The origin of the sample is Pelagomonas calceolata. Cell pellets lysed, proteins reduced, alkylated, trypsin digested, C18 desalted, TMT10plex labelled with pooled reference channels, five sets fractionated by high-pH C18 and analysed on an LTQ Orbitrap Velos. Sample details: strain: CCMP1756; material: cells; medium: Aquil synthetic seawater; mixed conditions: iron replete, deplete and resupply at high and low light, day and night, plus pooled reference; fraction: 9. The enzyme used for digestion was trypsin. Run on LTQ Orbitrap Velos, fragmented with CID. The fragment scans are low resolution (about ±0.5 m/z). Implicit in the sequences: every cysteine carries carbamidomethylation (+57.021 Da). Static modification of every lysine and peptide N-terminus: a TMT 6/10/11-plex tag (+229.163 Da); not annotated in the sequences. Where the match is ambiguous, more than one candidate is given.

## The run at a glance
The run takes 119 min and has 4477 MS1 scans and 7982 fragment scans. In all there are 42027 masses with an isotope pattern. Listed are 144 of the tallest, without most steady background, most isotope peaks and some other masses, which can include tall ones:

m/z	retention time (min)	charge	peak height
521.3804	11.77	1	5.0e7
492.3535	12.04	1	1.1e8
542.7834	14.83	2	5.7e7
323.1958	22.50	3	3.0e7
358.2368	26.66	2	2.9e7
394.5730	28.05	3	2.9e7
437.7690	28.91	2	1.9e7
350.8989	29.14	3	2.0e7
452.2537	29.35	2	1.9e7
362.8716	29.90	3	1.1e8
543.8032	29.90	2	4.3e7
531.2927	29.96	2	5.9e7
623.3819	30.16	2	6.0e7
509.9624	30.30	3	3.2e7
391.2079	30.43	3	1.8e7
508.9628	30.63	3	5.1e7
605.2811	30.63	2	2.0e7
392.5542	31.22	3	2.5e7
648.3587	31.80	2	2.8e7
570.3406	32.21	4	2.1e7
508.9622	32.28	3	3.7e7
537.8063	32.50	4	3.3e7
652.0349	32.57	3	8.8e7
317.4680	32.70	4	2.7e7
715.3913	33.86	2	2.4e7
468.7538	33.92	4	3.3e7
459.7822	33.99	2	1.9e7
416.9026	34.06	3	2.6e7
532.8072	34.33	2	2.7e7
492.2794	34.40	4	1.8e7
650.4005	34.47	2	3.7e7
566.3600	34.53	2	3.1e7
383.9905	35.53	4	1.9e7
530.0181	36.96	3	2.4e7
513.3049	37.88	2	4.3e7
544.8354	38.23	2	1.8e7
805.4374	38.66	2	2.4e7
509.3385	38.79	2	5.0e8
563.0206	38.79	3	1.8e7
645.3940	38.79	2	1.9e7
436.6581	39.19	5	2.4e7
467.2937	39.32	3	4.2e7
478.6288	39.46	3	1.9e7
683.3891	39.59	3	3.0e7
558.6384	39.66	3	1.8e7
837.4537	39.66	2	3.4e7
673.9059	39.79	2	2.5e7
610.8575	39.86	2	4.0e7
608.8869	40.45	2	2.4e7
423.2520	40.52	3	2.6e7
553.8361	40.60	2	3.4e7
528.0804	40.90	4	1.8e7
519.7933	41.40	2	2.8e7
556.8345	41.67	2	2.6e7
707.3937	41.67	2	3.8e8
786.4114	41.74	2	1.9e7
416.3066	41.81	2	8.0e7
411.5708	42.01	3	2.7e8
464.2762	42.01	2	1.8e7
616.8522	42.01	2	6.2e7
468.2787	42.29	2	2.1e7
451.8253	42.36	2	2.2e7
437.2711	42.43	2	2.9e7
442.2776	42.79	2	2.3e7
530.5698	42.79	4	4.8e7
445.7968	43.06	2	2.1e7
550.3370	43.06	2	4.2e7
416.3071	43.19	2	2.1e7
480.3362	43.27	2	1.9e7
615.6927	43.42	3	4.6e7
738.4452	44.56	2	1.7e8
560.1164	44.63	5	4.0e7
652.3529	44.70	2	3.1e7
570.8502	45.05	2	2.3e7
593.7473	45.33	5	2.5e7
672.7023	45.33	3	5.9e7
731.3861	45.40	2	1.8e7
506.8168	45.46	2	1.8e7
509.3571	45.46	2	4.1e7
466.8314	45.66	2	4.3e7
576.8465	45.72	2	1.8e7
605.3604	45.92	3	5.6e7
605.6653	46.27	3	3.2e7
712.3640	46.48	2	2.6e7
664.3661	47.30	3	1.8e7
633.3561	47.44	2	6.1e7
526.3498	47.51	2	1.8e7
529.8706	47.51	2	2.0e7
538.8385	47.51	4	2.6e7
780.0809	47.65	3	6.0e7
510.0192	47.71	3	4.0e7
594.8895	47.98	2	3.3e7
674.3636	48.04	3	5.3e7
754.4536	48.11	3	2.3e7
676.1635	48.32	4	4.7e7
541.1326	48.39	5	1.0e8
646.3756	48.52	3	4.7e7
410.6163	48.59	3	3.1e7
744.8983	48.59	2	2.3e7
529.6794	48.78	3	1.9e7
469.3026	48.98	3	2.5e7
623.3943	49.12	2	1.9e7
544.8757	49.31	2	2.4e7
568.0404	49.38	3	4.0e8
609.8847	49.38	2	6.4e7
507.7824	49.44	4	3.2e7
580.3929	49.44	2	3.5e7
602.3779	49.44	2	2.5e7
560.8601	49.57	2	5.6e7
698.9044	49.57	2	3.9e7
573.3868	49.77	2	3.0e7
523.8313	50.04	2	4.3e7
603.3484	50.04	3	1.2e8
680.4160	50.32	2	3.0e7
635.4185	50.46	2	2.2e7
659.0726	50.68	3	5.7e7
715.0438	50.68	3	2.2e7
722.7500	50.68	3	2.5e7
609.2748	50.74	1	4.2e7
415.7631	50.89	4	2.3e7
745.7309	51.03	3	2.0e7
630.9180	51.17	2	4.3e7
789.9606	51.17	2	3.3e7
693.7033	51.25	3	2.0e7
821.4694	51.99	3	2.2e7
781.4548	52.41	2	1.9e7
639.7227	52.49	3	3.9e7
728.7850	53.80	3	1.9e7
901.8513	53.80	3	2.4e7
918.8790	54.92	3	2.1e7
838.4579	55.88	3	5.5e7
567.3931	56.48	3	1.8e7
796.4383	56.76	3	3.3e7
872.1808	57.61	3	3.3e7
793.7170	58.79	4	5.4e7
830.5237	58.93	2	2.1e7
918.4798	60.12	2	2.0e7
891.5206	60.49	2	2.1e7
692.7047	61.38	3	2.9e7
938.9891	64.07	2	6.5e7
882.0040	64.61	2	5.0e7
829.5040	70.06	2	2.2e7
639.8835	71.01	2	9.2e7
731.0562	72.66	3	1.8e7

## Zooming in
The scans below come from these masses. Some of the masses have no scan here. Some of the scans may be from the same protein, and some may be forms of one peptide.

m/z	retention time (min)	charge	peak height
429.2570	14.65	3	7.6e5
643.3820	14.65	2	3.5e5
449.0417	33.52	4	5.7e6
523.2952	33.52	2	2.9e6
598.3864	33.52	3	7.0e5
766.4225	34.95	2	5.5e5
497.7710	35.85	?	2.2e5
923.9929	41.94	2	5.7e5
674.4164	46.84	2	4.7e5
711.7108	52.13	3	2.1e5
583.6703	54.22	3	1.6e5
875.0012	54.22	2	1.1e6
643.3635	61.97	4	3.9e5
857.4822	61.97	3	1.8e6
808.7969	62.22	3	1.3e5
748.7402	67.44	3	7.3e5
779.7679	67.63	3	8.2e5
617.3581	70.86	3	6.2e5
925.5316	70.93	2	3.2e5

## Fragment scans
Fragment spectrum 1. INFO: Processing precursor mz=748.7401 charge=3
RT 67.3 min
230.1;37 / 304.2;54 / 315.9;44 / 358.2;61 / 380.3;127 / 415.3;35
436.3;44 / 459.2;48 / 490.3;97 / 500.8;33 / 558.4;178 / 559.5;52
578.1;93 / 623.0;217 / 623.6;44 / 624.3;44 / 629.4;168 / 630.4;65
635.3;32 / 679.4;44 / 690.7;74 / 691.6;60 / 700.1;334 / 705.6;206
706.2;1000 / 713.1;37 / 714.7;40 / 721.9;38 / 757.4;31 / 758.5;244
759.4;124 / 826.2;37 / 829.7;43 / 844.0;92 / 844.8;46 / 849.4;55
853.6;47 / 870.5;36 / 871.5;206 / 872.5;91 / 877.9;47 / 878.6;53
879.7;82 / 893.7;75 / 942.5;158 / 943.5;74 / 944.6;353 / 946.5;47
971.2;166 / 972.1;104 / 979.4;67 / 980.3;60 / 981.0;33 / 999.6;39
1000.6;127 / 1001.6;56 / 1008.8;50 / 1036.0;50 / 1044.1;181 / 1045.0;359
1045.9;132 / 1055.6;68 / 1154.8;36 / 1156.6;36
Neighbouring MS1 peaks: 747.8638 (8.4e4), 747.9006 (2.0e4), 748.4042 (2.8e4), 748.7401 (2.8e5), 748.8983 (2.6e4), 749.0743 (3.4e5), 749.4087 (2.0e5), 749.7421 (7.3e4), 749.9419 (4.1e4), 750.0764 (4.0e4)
Rank 1: QTVAELEATLAELRGERE, confident
Protein: Uncharacterized protein (PECAL_4P18720, A0A8J2SVE7)
Assignments: y2+ = 304.2, b1+ = 358.2, y6++ = 380.3, b2+ = 459.2, y4+ = 490.3, b3+ = 558.4, b3+ isotope = 559.5, y11++ = 623.0, b4+ = 629.4, b4+ isotope = 630.4, b17+++ = 700.1, b5+ = 758.5, y6+ = 759.4, y15++ = 844.0, b6-H2O+ = 853.6, y7-H2O+ = 870.5, b6+ = 871.5, b6+ isotope = 872.5, b14++ = 877.9, y16++ = 893.7, y8-NH3+ = 942.5, y8-NH3+ isotope = 943.5, b16++ = 971.2, b7+ = 1000.6, b7+ isotope = 1001.6, y9-NH3+ = 1055.6, y10-NH3+ = 1156.6

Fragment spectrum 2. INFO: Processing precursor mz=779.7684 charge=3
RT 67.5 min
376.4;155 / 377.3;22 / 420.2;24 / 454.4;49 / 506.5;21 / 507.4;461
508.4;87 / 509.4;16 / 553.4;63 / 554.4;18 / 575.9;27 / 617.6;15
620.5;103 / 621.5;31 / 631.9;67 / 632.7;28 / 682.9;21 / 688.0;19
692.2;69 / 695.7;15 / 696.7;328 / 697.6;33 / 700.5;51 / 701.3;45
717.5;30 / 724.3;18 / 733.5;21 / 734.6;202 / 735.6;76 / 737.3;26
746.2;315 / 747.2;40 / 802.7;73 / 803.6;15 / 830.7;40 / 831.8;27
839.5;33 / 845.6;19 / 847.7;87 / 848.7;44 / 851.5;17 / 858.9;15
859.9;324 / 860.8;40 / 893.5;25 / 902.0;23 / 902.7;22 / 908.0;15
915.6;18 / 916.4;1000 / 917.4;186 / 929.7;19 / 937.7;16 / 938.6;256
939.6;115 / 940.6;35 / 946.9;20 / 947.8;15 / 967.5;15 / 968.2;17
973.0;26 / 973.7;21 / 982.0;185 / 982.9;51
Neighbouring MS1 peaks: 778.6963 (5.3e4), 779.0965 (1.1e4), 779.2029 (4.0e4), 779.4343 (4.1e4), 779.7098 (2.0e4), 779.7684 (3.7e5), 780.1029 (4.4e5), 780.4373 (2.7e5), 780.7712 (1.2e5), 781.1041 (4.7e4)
Rank 1: HDEIDVPNLEVLNLMK, confident
Protein: Plectin/eS10 N-terminal domain-containing protein (PCAL00307_LOCUS22697, A0A6U1IYL3)
Assignments: y1+ = 376.4, y1+ isotope = 377.3, a2+ = 454.4, y2+ = 507.4, y2+ isotope = 508.4, y3+ = 620.5, y3+ isotope = 621.5, b9++ = 631.9, b10++ = 696.7, y10++ = 700.5, y4-NH3+ = 717.5, y4+ = 734.6, y4+ isotope = 735.6, b11++ = 746.2, b5+ = 839.5, y5+ = 847.7, y5+ isotope = 848.7, b13++ = 859.9, b14++ = 916.4, b6+ = 938.6, b6+ isotope = 939.6, b15++ = 982.0

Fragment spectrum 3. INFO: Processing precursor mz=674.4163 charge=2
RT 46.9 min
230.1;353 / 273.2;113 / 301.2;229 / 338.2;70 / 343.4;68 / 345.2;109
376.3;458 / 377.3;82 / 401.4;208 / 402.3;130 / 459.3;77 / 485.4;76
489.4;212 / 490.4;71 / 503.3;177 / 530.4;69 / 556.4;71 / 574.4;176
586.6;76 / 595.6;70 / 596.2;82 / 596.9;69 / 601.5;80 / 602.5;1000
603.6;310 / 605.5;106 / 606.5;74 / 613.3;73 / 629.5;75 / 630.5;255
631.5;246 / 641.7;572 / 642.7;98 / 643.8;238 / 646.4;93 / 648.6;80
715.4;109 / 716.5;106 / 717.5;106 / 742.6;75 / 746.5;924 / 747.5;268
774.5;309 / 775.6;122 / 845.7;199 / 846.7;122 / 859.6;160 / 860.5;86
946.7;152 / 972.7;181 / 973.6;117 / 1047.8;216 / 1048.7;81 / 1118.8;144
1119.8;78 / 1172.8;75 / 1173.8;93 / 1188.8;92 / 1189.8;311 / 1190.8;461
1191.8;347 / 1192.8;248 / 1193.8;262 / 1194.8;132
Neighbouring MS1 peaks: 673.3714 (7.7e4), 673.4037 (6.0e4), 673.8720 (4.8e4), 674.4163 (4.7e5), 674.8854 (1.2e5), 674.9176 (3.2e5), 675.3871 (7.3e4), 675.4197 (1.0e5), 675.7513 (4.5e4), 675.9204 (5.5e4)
Rank 1: ATTAGDLLK, confident
Protein: DUF1279 domain-containing protein (PECAL_1P08150, A0A8J2S4Y9)
Assignments: a1+ = 273.2, b1+ = 301.2, y1+ = 376.3, y1+ isotope = 377.3, b3-H2O+ = 485.4, y2+ = 489.4, y2+ isotope = 490.4, b3+ = 503.3, b4-H2O+ = 556.4, b4+ = 574.4, y3+ = 602.5, y3+ isotope = 603.6, b5-H2O+ = 613.3, y4+ = 717.5, b6+ = 746.5, b6+ isotope = 747.5, y5+ = 774.5, y5+ isotope = 775.6, y6+ = 845.7, y6+ isotope = 846.7, b7+ = 859.6, b7+ isotope = 860.5, y7+ = 946.7, b8+ = 972.7, b8+ isotope = 973.6, y8+ = 1047.8, y8+ isotope = 1048.7

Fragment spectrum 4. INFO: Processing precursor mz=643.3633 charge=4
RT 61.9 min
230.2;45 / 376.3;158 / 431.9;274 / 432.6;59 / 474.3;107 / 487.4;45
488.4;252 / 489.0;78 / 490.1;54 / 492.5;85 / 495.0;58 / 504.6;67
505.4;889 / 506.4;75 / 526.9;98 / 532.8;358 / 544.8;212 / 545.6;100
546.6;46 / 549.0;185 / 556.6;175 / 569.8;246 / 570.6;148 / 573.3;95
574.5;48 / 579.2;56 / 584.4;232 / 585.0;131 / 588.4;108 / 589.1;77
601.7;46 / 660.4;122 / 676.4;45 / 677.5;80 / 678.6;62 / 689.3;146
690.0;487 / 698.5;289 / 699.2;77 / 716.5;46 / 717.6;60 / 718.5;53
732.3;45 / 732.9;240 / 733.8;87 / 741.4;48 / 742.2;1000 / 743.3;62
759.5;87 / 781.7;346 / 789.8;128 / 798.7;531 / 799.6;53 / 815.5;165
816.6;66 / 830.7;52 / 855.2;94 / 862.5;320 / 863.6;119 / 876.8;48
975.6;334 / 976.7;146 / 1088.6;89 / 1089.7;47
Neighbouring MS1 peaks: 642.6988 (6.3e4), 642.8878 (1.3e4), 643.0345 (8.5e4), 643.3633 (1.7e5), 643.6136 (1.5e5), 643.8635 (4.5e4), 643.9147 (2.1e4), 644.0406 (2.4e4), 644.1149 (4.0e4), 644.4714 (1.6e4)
Rank 1: ALFDEGILSEQEFKEK, confident
Protein: SHOCT domain-containing protein (PECAL_4P20870, A0A8J2X1G6)
Assignments: y1+ = 376.3, y3++ or b6++ = 431.9, y2-H2O+ = 487.4, y2-NH3+ or b7++ = 488.4, y2+ or y4++ = 505.4, y9+++ = 532.8, b8++ = 544.8, y5++ = 569.8, b9++ = 588.4, b4+ = 676.4, y7++ = 698.5, y8++ = 742.2, b12++ = 781.7, y9++ = 798.7, y10++ or b13++ = 855.2, b6+ = 862.5, b6+ isotope = 863.6, b7+ = 975.6, b7+ isotope = 976.7, b8+ = 1088.6, b8+ isotope = 1089.7

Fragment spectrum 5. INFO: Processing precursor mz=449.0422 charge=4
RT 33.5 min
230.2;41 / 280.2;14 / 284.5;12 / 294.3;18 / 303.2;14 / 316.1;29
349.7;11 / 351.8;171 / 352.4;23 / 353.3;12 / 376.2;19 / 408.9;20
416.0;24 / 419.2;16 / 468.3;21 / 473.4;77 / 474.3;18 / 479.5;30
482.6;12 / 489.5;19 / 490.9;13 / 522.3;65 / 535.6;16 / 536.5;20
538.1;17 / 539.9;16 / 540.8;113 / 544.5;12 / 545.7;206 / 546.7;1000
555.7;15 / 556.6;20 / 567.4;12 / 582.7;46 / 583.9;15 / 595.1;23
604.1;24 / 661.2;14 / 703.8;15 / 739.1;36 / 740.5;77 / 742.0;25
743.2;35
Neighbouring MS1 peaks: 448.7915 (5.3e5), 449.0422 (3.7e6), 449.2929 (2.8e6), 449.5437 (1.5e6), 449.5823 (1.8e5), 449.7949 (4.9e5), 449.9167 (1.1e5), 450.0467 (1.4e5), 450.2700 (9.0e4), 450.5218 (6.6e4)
Rank 1: KDNFKPK, confident
Protein: Plectin/eS10 N-terminal domain-containing protein (PCAL00307_LOCUS22697, A0A6U1IYL3)
Assignments: b2++ = 351.8, y3++ = 416.0, y5++ = 546.7, y6++ = 604.1

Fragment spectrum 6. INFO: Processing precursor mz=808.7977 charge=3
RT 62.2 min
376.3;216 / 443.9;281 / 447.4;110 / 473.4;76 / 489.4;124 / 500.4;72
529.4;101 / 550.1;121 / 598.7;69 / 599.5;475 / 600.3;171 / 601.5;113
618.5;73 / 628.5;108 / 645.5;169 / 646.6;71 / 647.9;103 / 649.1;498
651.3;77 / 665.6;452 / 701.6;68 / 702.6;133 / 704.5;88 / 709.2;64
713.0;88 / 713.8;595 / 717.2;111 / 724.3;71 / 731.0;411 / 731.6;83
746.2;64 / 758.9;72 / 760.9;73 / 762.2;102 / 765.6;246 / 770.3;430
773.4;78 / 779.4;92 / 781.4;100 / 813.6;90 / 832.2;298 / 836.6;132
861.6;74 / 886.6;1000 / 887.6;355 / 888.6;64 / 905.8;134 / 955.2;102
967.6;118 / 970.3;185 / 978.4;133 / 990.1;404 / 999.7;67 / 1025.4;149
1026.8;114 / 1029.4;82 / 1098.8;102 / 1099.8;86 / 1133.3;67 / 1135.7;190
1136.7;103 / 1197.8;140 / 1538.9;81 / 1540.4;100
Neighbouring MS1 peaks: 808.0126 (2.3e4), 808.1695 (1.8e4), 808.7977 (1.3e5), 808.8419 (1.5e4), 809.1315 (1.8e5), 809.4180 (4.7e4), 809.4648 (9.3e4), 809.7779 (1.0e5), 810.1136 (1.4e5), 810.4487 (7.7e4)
Rank 1: DAIVGQLDGVVELPSGPTAK, confident
Protein: Vacuolar protein sorting-associated protein 51 homolog (PCAL00307_LOCUS21158, A0A7S4A6V9)
Assignments: y1+ = 376.3, y7++ = 443.9, y2+ = 447.4, y8++ = 500.4, b3+ = 529.4, b9++ = 550.1, b10++ = 599.5, b4+ = 628.5, y4+ = 645.5, y4+ isotope = 646.6, b11++ = 649.1, y5+ = 702.6, b12-H2O++ = 704.5, b12++ = 713.8, b13-H2O++ = 760.9, b13++ = 770.3, b6+ = 813.6, y15-H2O++ = 861.6, y7+ = 886.6, y7+ isotope = 887.6, y8+ = 999.7, b19++ = 1025.4, b9+ = 1098.8, b9+ isotope = 1099.8, b10+ = 1197.8, b13+ = 1538.9

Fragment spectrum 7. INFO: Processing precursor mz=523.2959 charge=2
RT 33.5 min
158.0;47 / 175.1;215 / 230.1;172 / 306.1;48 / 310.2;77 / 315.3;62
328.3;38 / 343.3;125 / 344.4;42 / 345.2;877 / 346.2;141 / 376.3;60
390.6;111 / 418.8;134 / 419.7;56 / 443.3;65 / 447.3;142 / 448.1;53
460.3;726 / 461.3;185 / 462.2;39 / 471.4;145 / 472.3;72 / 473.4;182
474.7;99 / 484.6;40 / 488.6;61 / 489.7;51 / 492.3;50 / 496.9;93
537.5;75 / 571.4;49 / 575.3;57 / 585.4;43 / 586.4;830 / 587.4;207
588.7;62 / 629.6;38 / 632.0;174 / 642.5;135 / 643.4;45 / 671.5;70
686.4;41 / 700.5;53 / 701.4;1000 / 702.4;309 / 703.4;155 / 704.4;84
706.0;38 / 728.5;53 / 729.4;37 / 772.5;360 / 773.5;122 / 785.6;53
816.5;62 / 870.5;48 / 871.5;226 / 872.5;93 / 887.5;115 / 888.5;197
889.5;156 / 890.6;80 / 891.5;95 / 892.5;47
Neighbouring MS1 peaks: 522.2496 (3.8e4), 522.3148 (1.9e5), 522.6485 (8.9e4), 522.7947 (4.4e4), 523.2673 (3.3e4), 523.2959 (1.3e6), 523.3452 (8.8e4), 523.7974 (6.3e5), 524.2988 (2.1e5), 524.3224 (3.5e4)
Rank 1: LQDDAVR, confident
Protein: Pyruvate carboxylase (PCAL00307_LOCUS7066, A0A7S3ZRU9)
Assignments: y1-NH3+ = 158.0, y1+ = 175.1, a1+ = 315.3, y3-NH3+ = 328.3, b1+ = 343.3, y3+ = 345.2, y4+ = 460.3, y4+ isotope = 461.3, b2+ = 471.4, y5+ = 575.3, b3+ = 586.4, b3+ isotope = 587.4, y6-NH3+ = 686.4, b4+ = 701.4, b4+ isotope = 702.4, y6+ = 703.4, y6+ isotope = 704.4, b5+ = 772.5, b5+ isotope = 773.5, b6+ = 871.5, b6+ isotope = 872.5

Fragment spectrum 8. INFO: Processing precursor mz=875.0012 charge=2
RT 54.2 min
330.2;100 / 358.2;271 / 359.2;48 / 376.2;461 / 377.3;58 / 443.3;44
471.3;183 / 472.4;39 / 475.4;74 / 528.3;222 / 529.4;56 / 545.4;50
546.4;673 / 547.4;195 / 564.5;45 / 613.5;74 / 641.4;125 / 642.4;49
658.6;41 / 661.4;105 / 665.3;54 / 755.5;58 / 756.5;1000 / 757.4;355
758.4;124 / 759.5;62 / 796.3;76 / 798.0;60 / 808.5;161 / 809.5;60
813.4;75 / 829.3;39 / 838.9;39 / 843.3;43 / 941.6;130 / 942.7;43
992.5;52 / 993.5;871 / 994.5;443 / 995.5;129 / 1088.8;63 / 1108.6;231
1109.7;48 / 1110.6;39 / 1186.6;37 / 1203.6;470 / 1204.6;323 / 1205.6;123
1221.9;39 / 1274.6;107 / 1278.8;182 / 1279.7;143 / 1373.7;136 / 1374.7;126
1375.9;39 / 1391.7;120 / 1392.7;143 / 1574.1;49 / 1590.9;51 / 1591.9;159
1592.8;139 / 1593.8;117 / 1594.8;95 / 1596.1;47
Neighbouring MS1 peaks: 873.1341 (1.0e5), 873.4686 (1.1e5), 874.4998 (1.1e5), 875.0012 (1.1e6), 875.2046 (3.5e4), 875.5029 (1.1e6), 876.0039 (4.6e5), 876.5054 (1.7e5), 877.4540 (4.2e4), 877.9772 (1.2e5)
Rank 1: QLGLDGQFDAVK, confident
Protein: Pyruvate carboxylase (PCAL00307_LOCUS7066, A0A7S3ZRU9)
Assignments: a1+ = 330.2, b1+ = 358.2, y1+ = 376.2, y1+ isotope = 377.3, a2+ = 443.3, b2+ = 471.3, b2+ isotope = 472.4, y2+ = 475.4, b3+ = 528.3, y3+ = 546.4, y3+ isotope = 547.4, a4+ = 613.5, b4+ = 641.4, b4+ isotope = 642.4, y4+ = 661.4, b5+ = 756.5, b5+ isotope = 757.4, y5+ = 808.5, y5+ isotope = 809.5, b6+ = 813.4, b7+ = 941.6, b7+ isotope = 942.7, y7+ = 993.5, y7+ isotope = 994.5, b8+ = 1088.8, y8+ = 1108.6, y8+ isotope = 1109.7, b9-NH3+ = 1186.6, b9+ = 1203.6, b9+ isotope = 1204.6, b10+ = 1274.6, y10+ = 1278.8, y10+ isotope = 1279.7, b11+ = 1373.7, b11+ isotope = 1374.7, y11+ = 1391.7

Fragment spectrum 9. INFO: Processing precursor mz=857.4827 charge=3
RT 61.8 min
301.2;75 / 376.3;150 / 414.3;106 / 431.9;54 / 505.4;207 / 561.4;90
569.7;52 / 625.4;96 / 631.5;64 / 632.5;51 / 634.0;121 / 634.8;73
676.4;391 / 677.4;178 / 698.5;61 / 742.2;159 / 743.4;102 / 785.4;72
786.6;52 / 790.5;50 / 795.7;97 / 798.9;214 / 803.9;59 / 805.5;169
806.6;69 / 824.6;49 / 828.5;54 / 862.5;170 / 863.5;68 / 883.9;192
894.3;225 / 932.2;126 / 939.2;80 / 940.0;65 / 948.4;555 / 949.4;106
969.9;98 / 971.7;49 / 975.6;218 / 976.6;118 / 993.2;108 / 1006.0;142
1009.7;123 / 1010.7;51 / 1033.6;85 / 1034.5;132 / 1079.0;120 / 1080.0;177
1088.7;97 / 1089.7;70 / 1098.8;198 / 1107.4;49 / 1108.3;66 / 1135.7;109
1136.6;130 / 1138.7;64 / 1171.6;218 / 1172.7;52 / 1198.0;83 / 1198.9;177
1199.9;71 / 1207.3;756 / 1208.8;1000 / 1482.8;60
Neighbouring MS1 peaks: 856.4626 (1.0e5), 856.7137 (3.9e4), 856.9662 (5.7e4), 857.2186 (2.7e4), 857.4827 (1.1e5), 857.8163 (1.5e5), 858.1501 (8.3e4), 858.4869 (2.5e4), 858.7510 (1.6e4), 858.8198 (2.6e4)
Same neutral mass as scan 4, at another charge and at about the same time. Shared peaks include scan 4's b4+, b6+, b7+, b8+, y1+, y7++, y8++ and y9++.
Rank 1: ALFDEGILSEQEFKEK, confident
Protein: SHOCT domain-containing protein (PECAL_4P20870, A0A8J2X1G6)
Assignments: b1+ = 301.2, y1+ = 376.3, b2+ = 414.3, y2+ = 505.4, b3+ = 561.4, y6++ = 634.0, b4+ = 676.4, b4+ isotope = 677.4, y7++ = 698.5, y8++ = 742.2, y9++ = 798.9, b5+ = 805.5, b5+ isotope = 806.6, b6+ = 862.5, b6+ isotope = 863.5, y11++ = 883.9, y12-H2O++ = 939.2, y12++ = 948.4, b7+ = 975.6, b7+ isotope = 976.6, y13++ = 1006.0, y4+ = 1009.7, y4+ isotope = 1010.7, b14++ = 1033.6, y14++ = 1079.0, b8+ = 1088.7, b8+ isotope = 1089.7, y15++ = 1135.7, y5+ = 1138.7, y8+ = 1482.8

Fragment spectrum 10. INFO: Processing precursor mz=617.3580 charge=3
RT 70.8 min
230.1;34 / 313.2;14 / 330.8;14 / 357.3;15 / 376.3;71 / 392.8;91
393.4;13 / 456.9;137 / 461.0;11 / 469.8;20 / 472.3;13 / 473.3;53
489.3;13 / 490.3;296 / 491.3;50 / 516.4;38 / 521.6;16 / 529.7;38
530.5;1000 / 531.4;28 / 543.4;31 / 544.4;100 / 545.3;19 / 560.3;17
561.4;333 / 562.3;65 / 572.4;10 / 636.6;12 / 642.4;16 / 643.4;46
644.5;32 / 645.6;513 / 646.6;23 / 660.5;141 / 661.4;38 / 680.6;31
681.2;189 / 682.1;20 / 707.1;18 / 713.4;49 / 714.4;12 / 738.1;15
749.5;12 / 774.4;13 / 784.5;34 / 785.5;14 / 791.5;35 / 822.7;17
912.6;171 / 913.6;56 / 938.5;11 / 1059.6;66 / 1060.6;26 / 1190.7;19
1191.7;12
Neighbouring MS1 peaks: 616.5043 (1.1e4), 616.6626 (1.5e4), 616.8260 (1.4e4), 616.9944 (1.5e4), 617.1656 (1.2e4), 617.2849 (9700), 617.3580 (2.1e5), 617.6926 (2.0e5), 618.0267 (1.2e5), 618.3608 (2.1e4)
Rank 1: VVGDLAQFMVANK, confident
Protein: Pyruvate carboxylase (PCAL00307_LOCUS7066, A0A7S3ZRU9)
Assignments: y1+ = 376.3, b6++ = 392.8, b7++ = 456.9, y2-NH3+ = 473.3, y2+ = 490.3, y2+ isotope = 491.3, b8++ = 530.5, y3-H2O+ = 543.4, y3-NH3+ = 544.4, y3-NH3+ isotope = 545.3, y3+ = 561.4, y3+ isotope = 562.3, y4-NH3+ = 643.4, b10++ = 645.6, y4+ = 660.5, y4+ isotope = 661.4, b11++ = 681.2, b5+ = 713.4, b5+ isotope = 714.4, b6+ = 784.5, b6+ isotope = 785.5, y5+ = 791.5, b7+ = 912.6, b7+ isotope = 913.6, b8+ = 1059.6, b8+ isotope = 1060.6, b9+ = 1190.7, b9+ isotope = 1191.7

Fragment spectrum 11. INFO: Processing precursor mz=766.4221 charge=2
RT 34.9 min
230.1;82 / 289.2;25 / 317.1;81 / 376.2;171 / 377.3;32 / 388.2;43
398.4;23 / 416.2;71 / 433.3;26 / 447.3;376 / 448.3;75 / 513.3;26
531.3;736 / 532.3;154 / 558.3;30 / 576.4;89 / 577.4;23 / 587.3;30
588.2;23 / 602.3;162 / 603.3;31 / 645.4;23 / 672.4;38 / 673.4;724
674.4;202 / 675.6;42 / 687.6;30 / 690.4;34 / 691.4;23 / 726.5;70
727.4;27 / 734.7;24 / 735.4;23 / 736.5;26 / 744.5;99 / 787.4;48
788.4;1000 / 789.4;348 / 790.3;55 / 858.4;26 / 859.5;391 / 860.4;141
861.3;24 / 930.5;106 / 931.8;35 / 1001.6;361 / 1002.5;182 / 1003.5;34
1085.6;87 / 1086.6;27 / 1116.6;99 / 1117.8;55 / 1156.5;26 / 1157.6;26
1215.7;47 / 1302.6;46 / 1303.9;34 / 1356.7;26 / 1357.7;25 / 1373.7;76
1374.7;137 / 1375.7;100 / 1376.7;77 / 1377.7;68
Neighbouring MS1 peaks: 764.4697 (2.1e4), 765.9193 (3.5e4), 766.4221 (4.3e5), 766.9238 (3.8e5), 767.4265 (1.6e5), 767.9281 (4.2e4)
Rank 1: SVDAADAPEAK, confident
Protein: SHOCT domain-containing protein (PECAL_4P20870, A0A8J2X1G6)
Assignments: a1+ = 289.2, b1+ = 317.1, y1+ = 376.2, y1+ isotope = 377.3, a2+ = 388.2, b2-H2O+ = 398.4, b2+ = 416.2, y2+ = 447.3, y2+ isotope = 448.3, b3-H2O+ = 513.3, b3+ = 531.3, b3+ isotope = 532.3, y3-H2O+ = 558.3, y3+ = 576.4, y3+ isotope = 577.4, b4+ = 602.3, b4+ isotope = 603.3, a5+ = 645.4, y4+ or b5+ = 673.4, y5-H2O+ = 726.5, y5+ = 744.5, b6+ = 788.4, b6+ isotope = 789.4, y6+ = 859.5, y6+ isotope = 860.4, y7+ = 930.5, y8+ = 1001.6, y8+ isotope = 1002.5, b9+ = 1085.6, b9+ isotope = 1086.6, y9+ = 1116.6, b10+ = 1156.5, y10+ = 1215.7

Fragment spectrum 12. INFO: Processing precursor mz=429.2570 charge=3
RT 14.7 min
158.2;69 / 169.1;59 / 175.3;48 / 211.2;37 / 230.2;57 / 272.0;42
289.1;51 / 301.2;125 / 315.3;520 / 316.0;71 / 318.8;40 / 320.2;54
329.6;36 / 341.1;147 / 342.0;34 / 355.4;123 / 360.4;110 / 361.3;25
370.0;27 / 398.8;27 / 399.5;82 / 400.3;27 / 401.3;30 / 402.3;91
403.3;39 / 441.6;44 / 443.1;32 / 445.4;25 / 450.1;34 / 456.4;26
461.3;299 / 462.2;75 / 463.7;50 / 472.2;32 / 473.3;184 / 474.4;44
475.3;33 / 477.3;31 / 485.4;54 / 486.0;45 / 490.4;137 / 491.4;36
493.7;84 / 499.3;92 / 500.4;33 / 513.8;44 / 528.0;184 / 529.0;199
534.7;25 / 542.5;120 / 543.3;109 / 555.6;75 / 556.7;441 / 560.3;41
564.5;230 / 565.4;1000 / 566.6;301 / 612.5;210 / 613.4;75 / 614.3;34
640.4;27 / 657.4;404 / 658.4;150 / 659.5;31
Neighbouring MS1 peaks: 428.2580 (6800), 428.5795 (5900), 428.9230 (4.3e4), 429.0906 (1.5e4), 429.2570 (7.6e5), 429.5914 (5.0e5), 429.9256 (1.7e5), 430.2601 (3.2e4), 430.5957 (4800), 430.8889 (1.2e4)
Rank 1: ATARPVTAGGR, confident
Protein: Plectin/eS10 N-terminal domain-containing protein (PCAL00307_LOCUS22697, A0A6U1IYL3)
Assignments: y3+ = 289.1, b1+ = 301.2, b4++ = 315.3, b2+ = 402.3, y5+ = 461.3, y5+ isotope = 462.2, b3+ = 473.3, b3+ isotope = 474.4, b8-H2O++ = 490.4, y10++ = 493.7, b8++ = 499.3, b9++ = 528.0, b10++ = 556.7, y6+ = 560.3, b4-NH3+ = 612.5, b4-NH3+ isotope = 613.4, y7+ = 657.4, y7+ isotope = 658.4

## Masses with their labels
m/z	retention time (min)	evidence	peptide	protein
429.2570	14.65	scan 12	ATARPVTAGGR	Plectin/eS10 N-terminal domain-containing protein (A0A6U1IYL3)
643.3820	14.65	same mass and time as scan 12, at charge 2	ATARPVTAGGR	Plectin/eS10 N-terminal domain-containing protein (A0A6U1IYL3)
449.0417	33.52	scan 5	KDNFKPK	Plectin/eS10 N-terminal domain-containing protein (A0A6U1IYL3)
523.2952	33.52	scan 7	LQDDAVR	Pyruvate carboxylase (A0A7S3ZRU9)
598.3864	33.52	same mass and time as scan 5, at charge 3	KDNFKPK	Plectin/eS10 N-terminal domain-containing protein (A0A6U1IYL3)
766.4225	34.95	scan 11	SVDAADAPEAK	SHOCT domain-containing protein (A0A8J2X1G6)
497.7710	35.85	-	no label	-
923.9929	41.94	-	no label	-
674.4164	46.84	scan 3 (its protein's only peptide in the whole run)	ATTAGDLLK	DUF1279 domain-containing protein (A0A8J2S4Y9) (rests on one peptide)
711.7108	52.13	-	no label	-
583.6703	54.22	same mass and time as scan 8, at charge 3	QLGLDGQFDAVK	Pyruvate carboxylase (A0A7S3ZRU9)
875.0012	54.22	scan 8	QLGLDGQFDAVK	Pyruvate carboxylase (A0A7S3ZRU9)
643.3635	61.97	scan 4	ALFDEGILSEQEFKEK	SHOCT domain-containing protein (A0A8J2X1G6)
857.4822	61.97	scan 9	ALFDEGILSEQEFKEK	SHOCT domain-containing protein (A0A8J2X1G6)
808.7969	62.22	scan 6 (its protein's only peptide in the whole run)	DAIVGQLDGVVELPSGPTAK	Vacuolar protein sorting-associated protein 51 homolog (A0A7S4A6V9) (rests on one peptide)
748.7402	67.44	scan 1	QTVAELEATLAELRGERE	Uncharacterized protein (A0A8J2SVE7)
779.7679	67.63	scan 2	HDEIDVPNLEVLNLMK	Plectin/eS10 N-terminal domain-containing protein (A0A6U1IYL3)
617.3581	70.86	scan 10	VVGDLAQFMVANK	Pyruvate carboxylase (A0A7S3ZRU9)
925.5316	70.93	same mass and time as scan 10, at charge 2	VVGDLAQFMVANK	Pyruvate carboxylase (A0A7S3ZRU9)

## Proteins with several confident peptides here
- Scans 2, 5 and 12: 3 peptides of Plectin/eS10 N-terminal domain-containing protein (PCAL00307_LOCUS22697, A0A6U1IYL3). These scans cover residues 25-47 and 94-104 of its 140 residues.
- Scans 4, 9 and 11: 2 peptides of SHOCT domain-containing protein (PECAL_4P20870, A0A8J2X1G6). These scans cover residues 14-29 and 271-281 of its 295 residues.
- Scans 7, 8 and 10: 3 peptides of Pyruvate carboxylase (PCAL00307_LOCUS7066, A0A7S3ZRU9). These scans cover residues 307-313, 906-917 and 939-951 of its 1219 residues.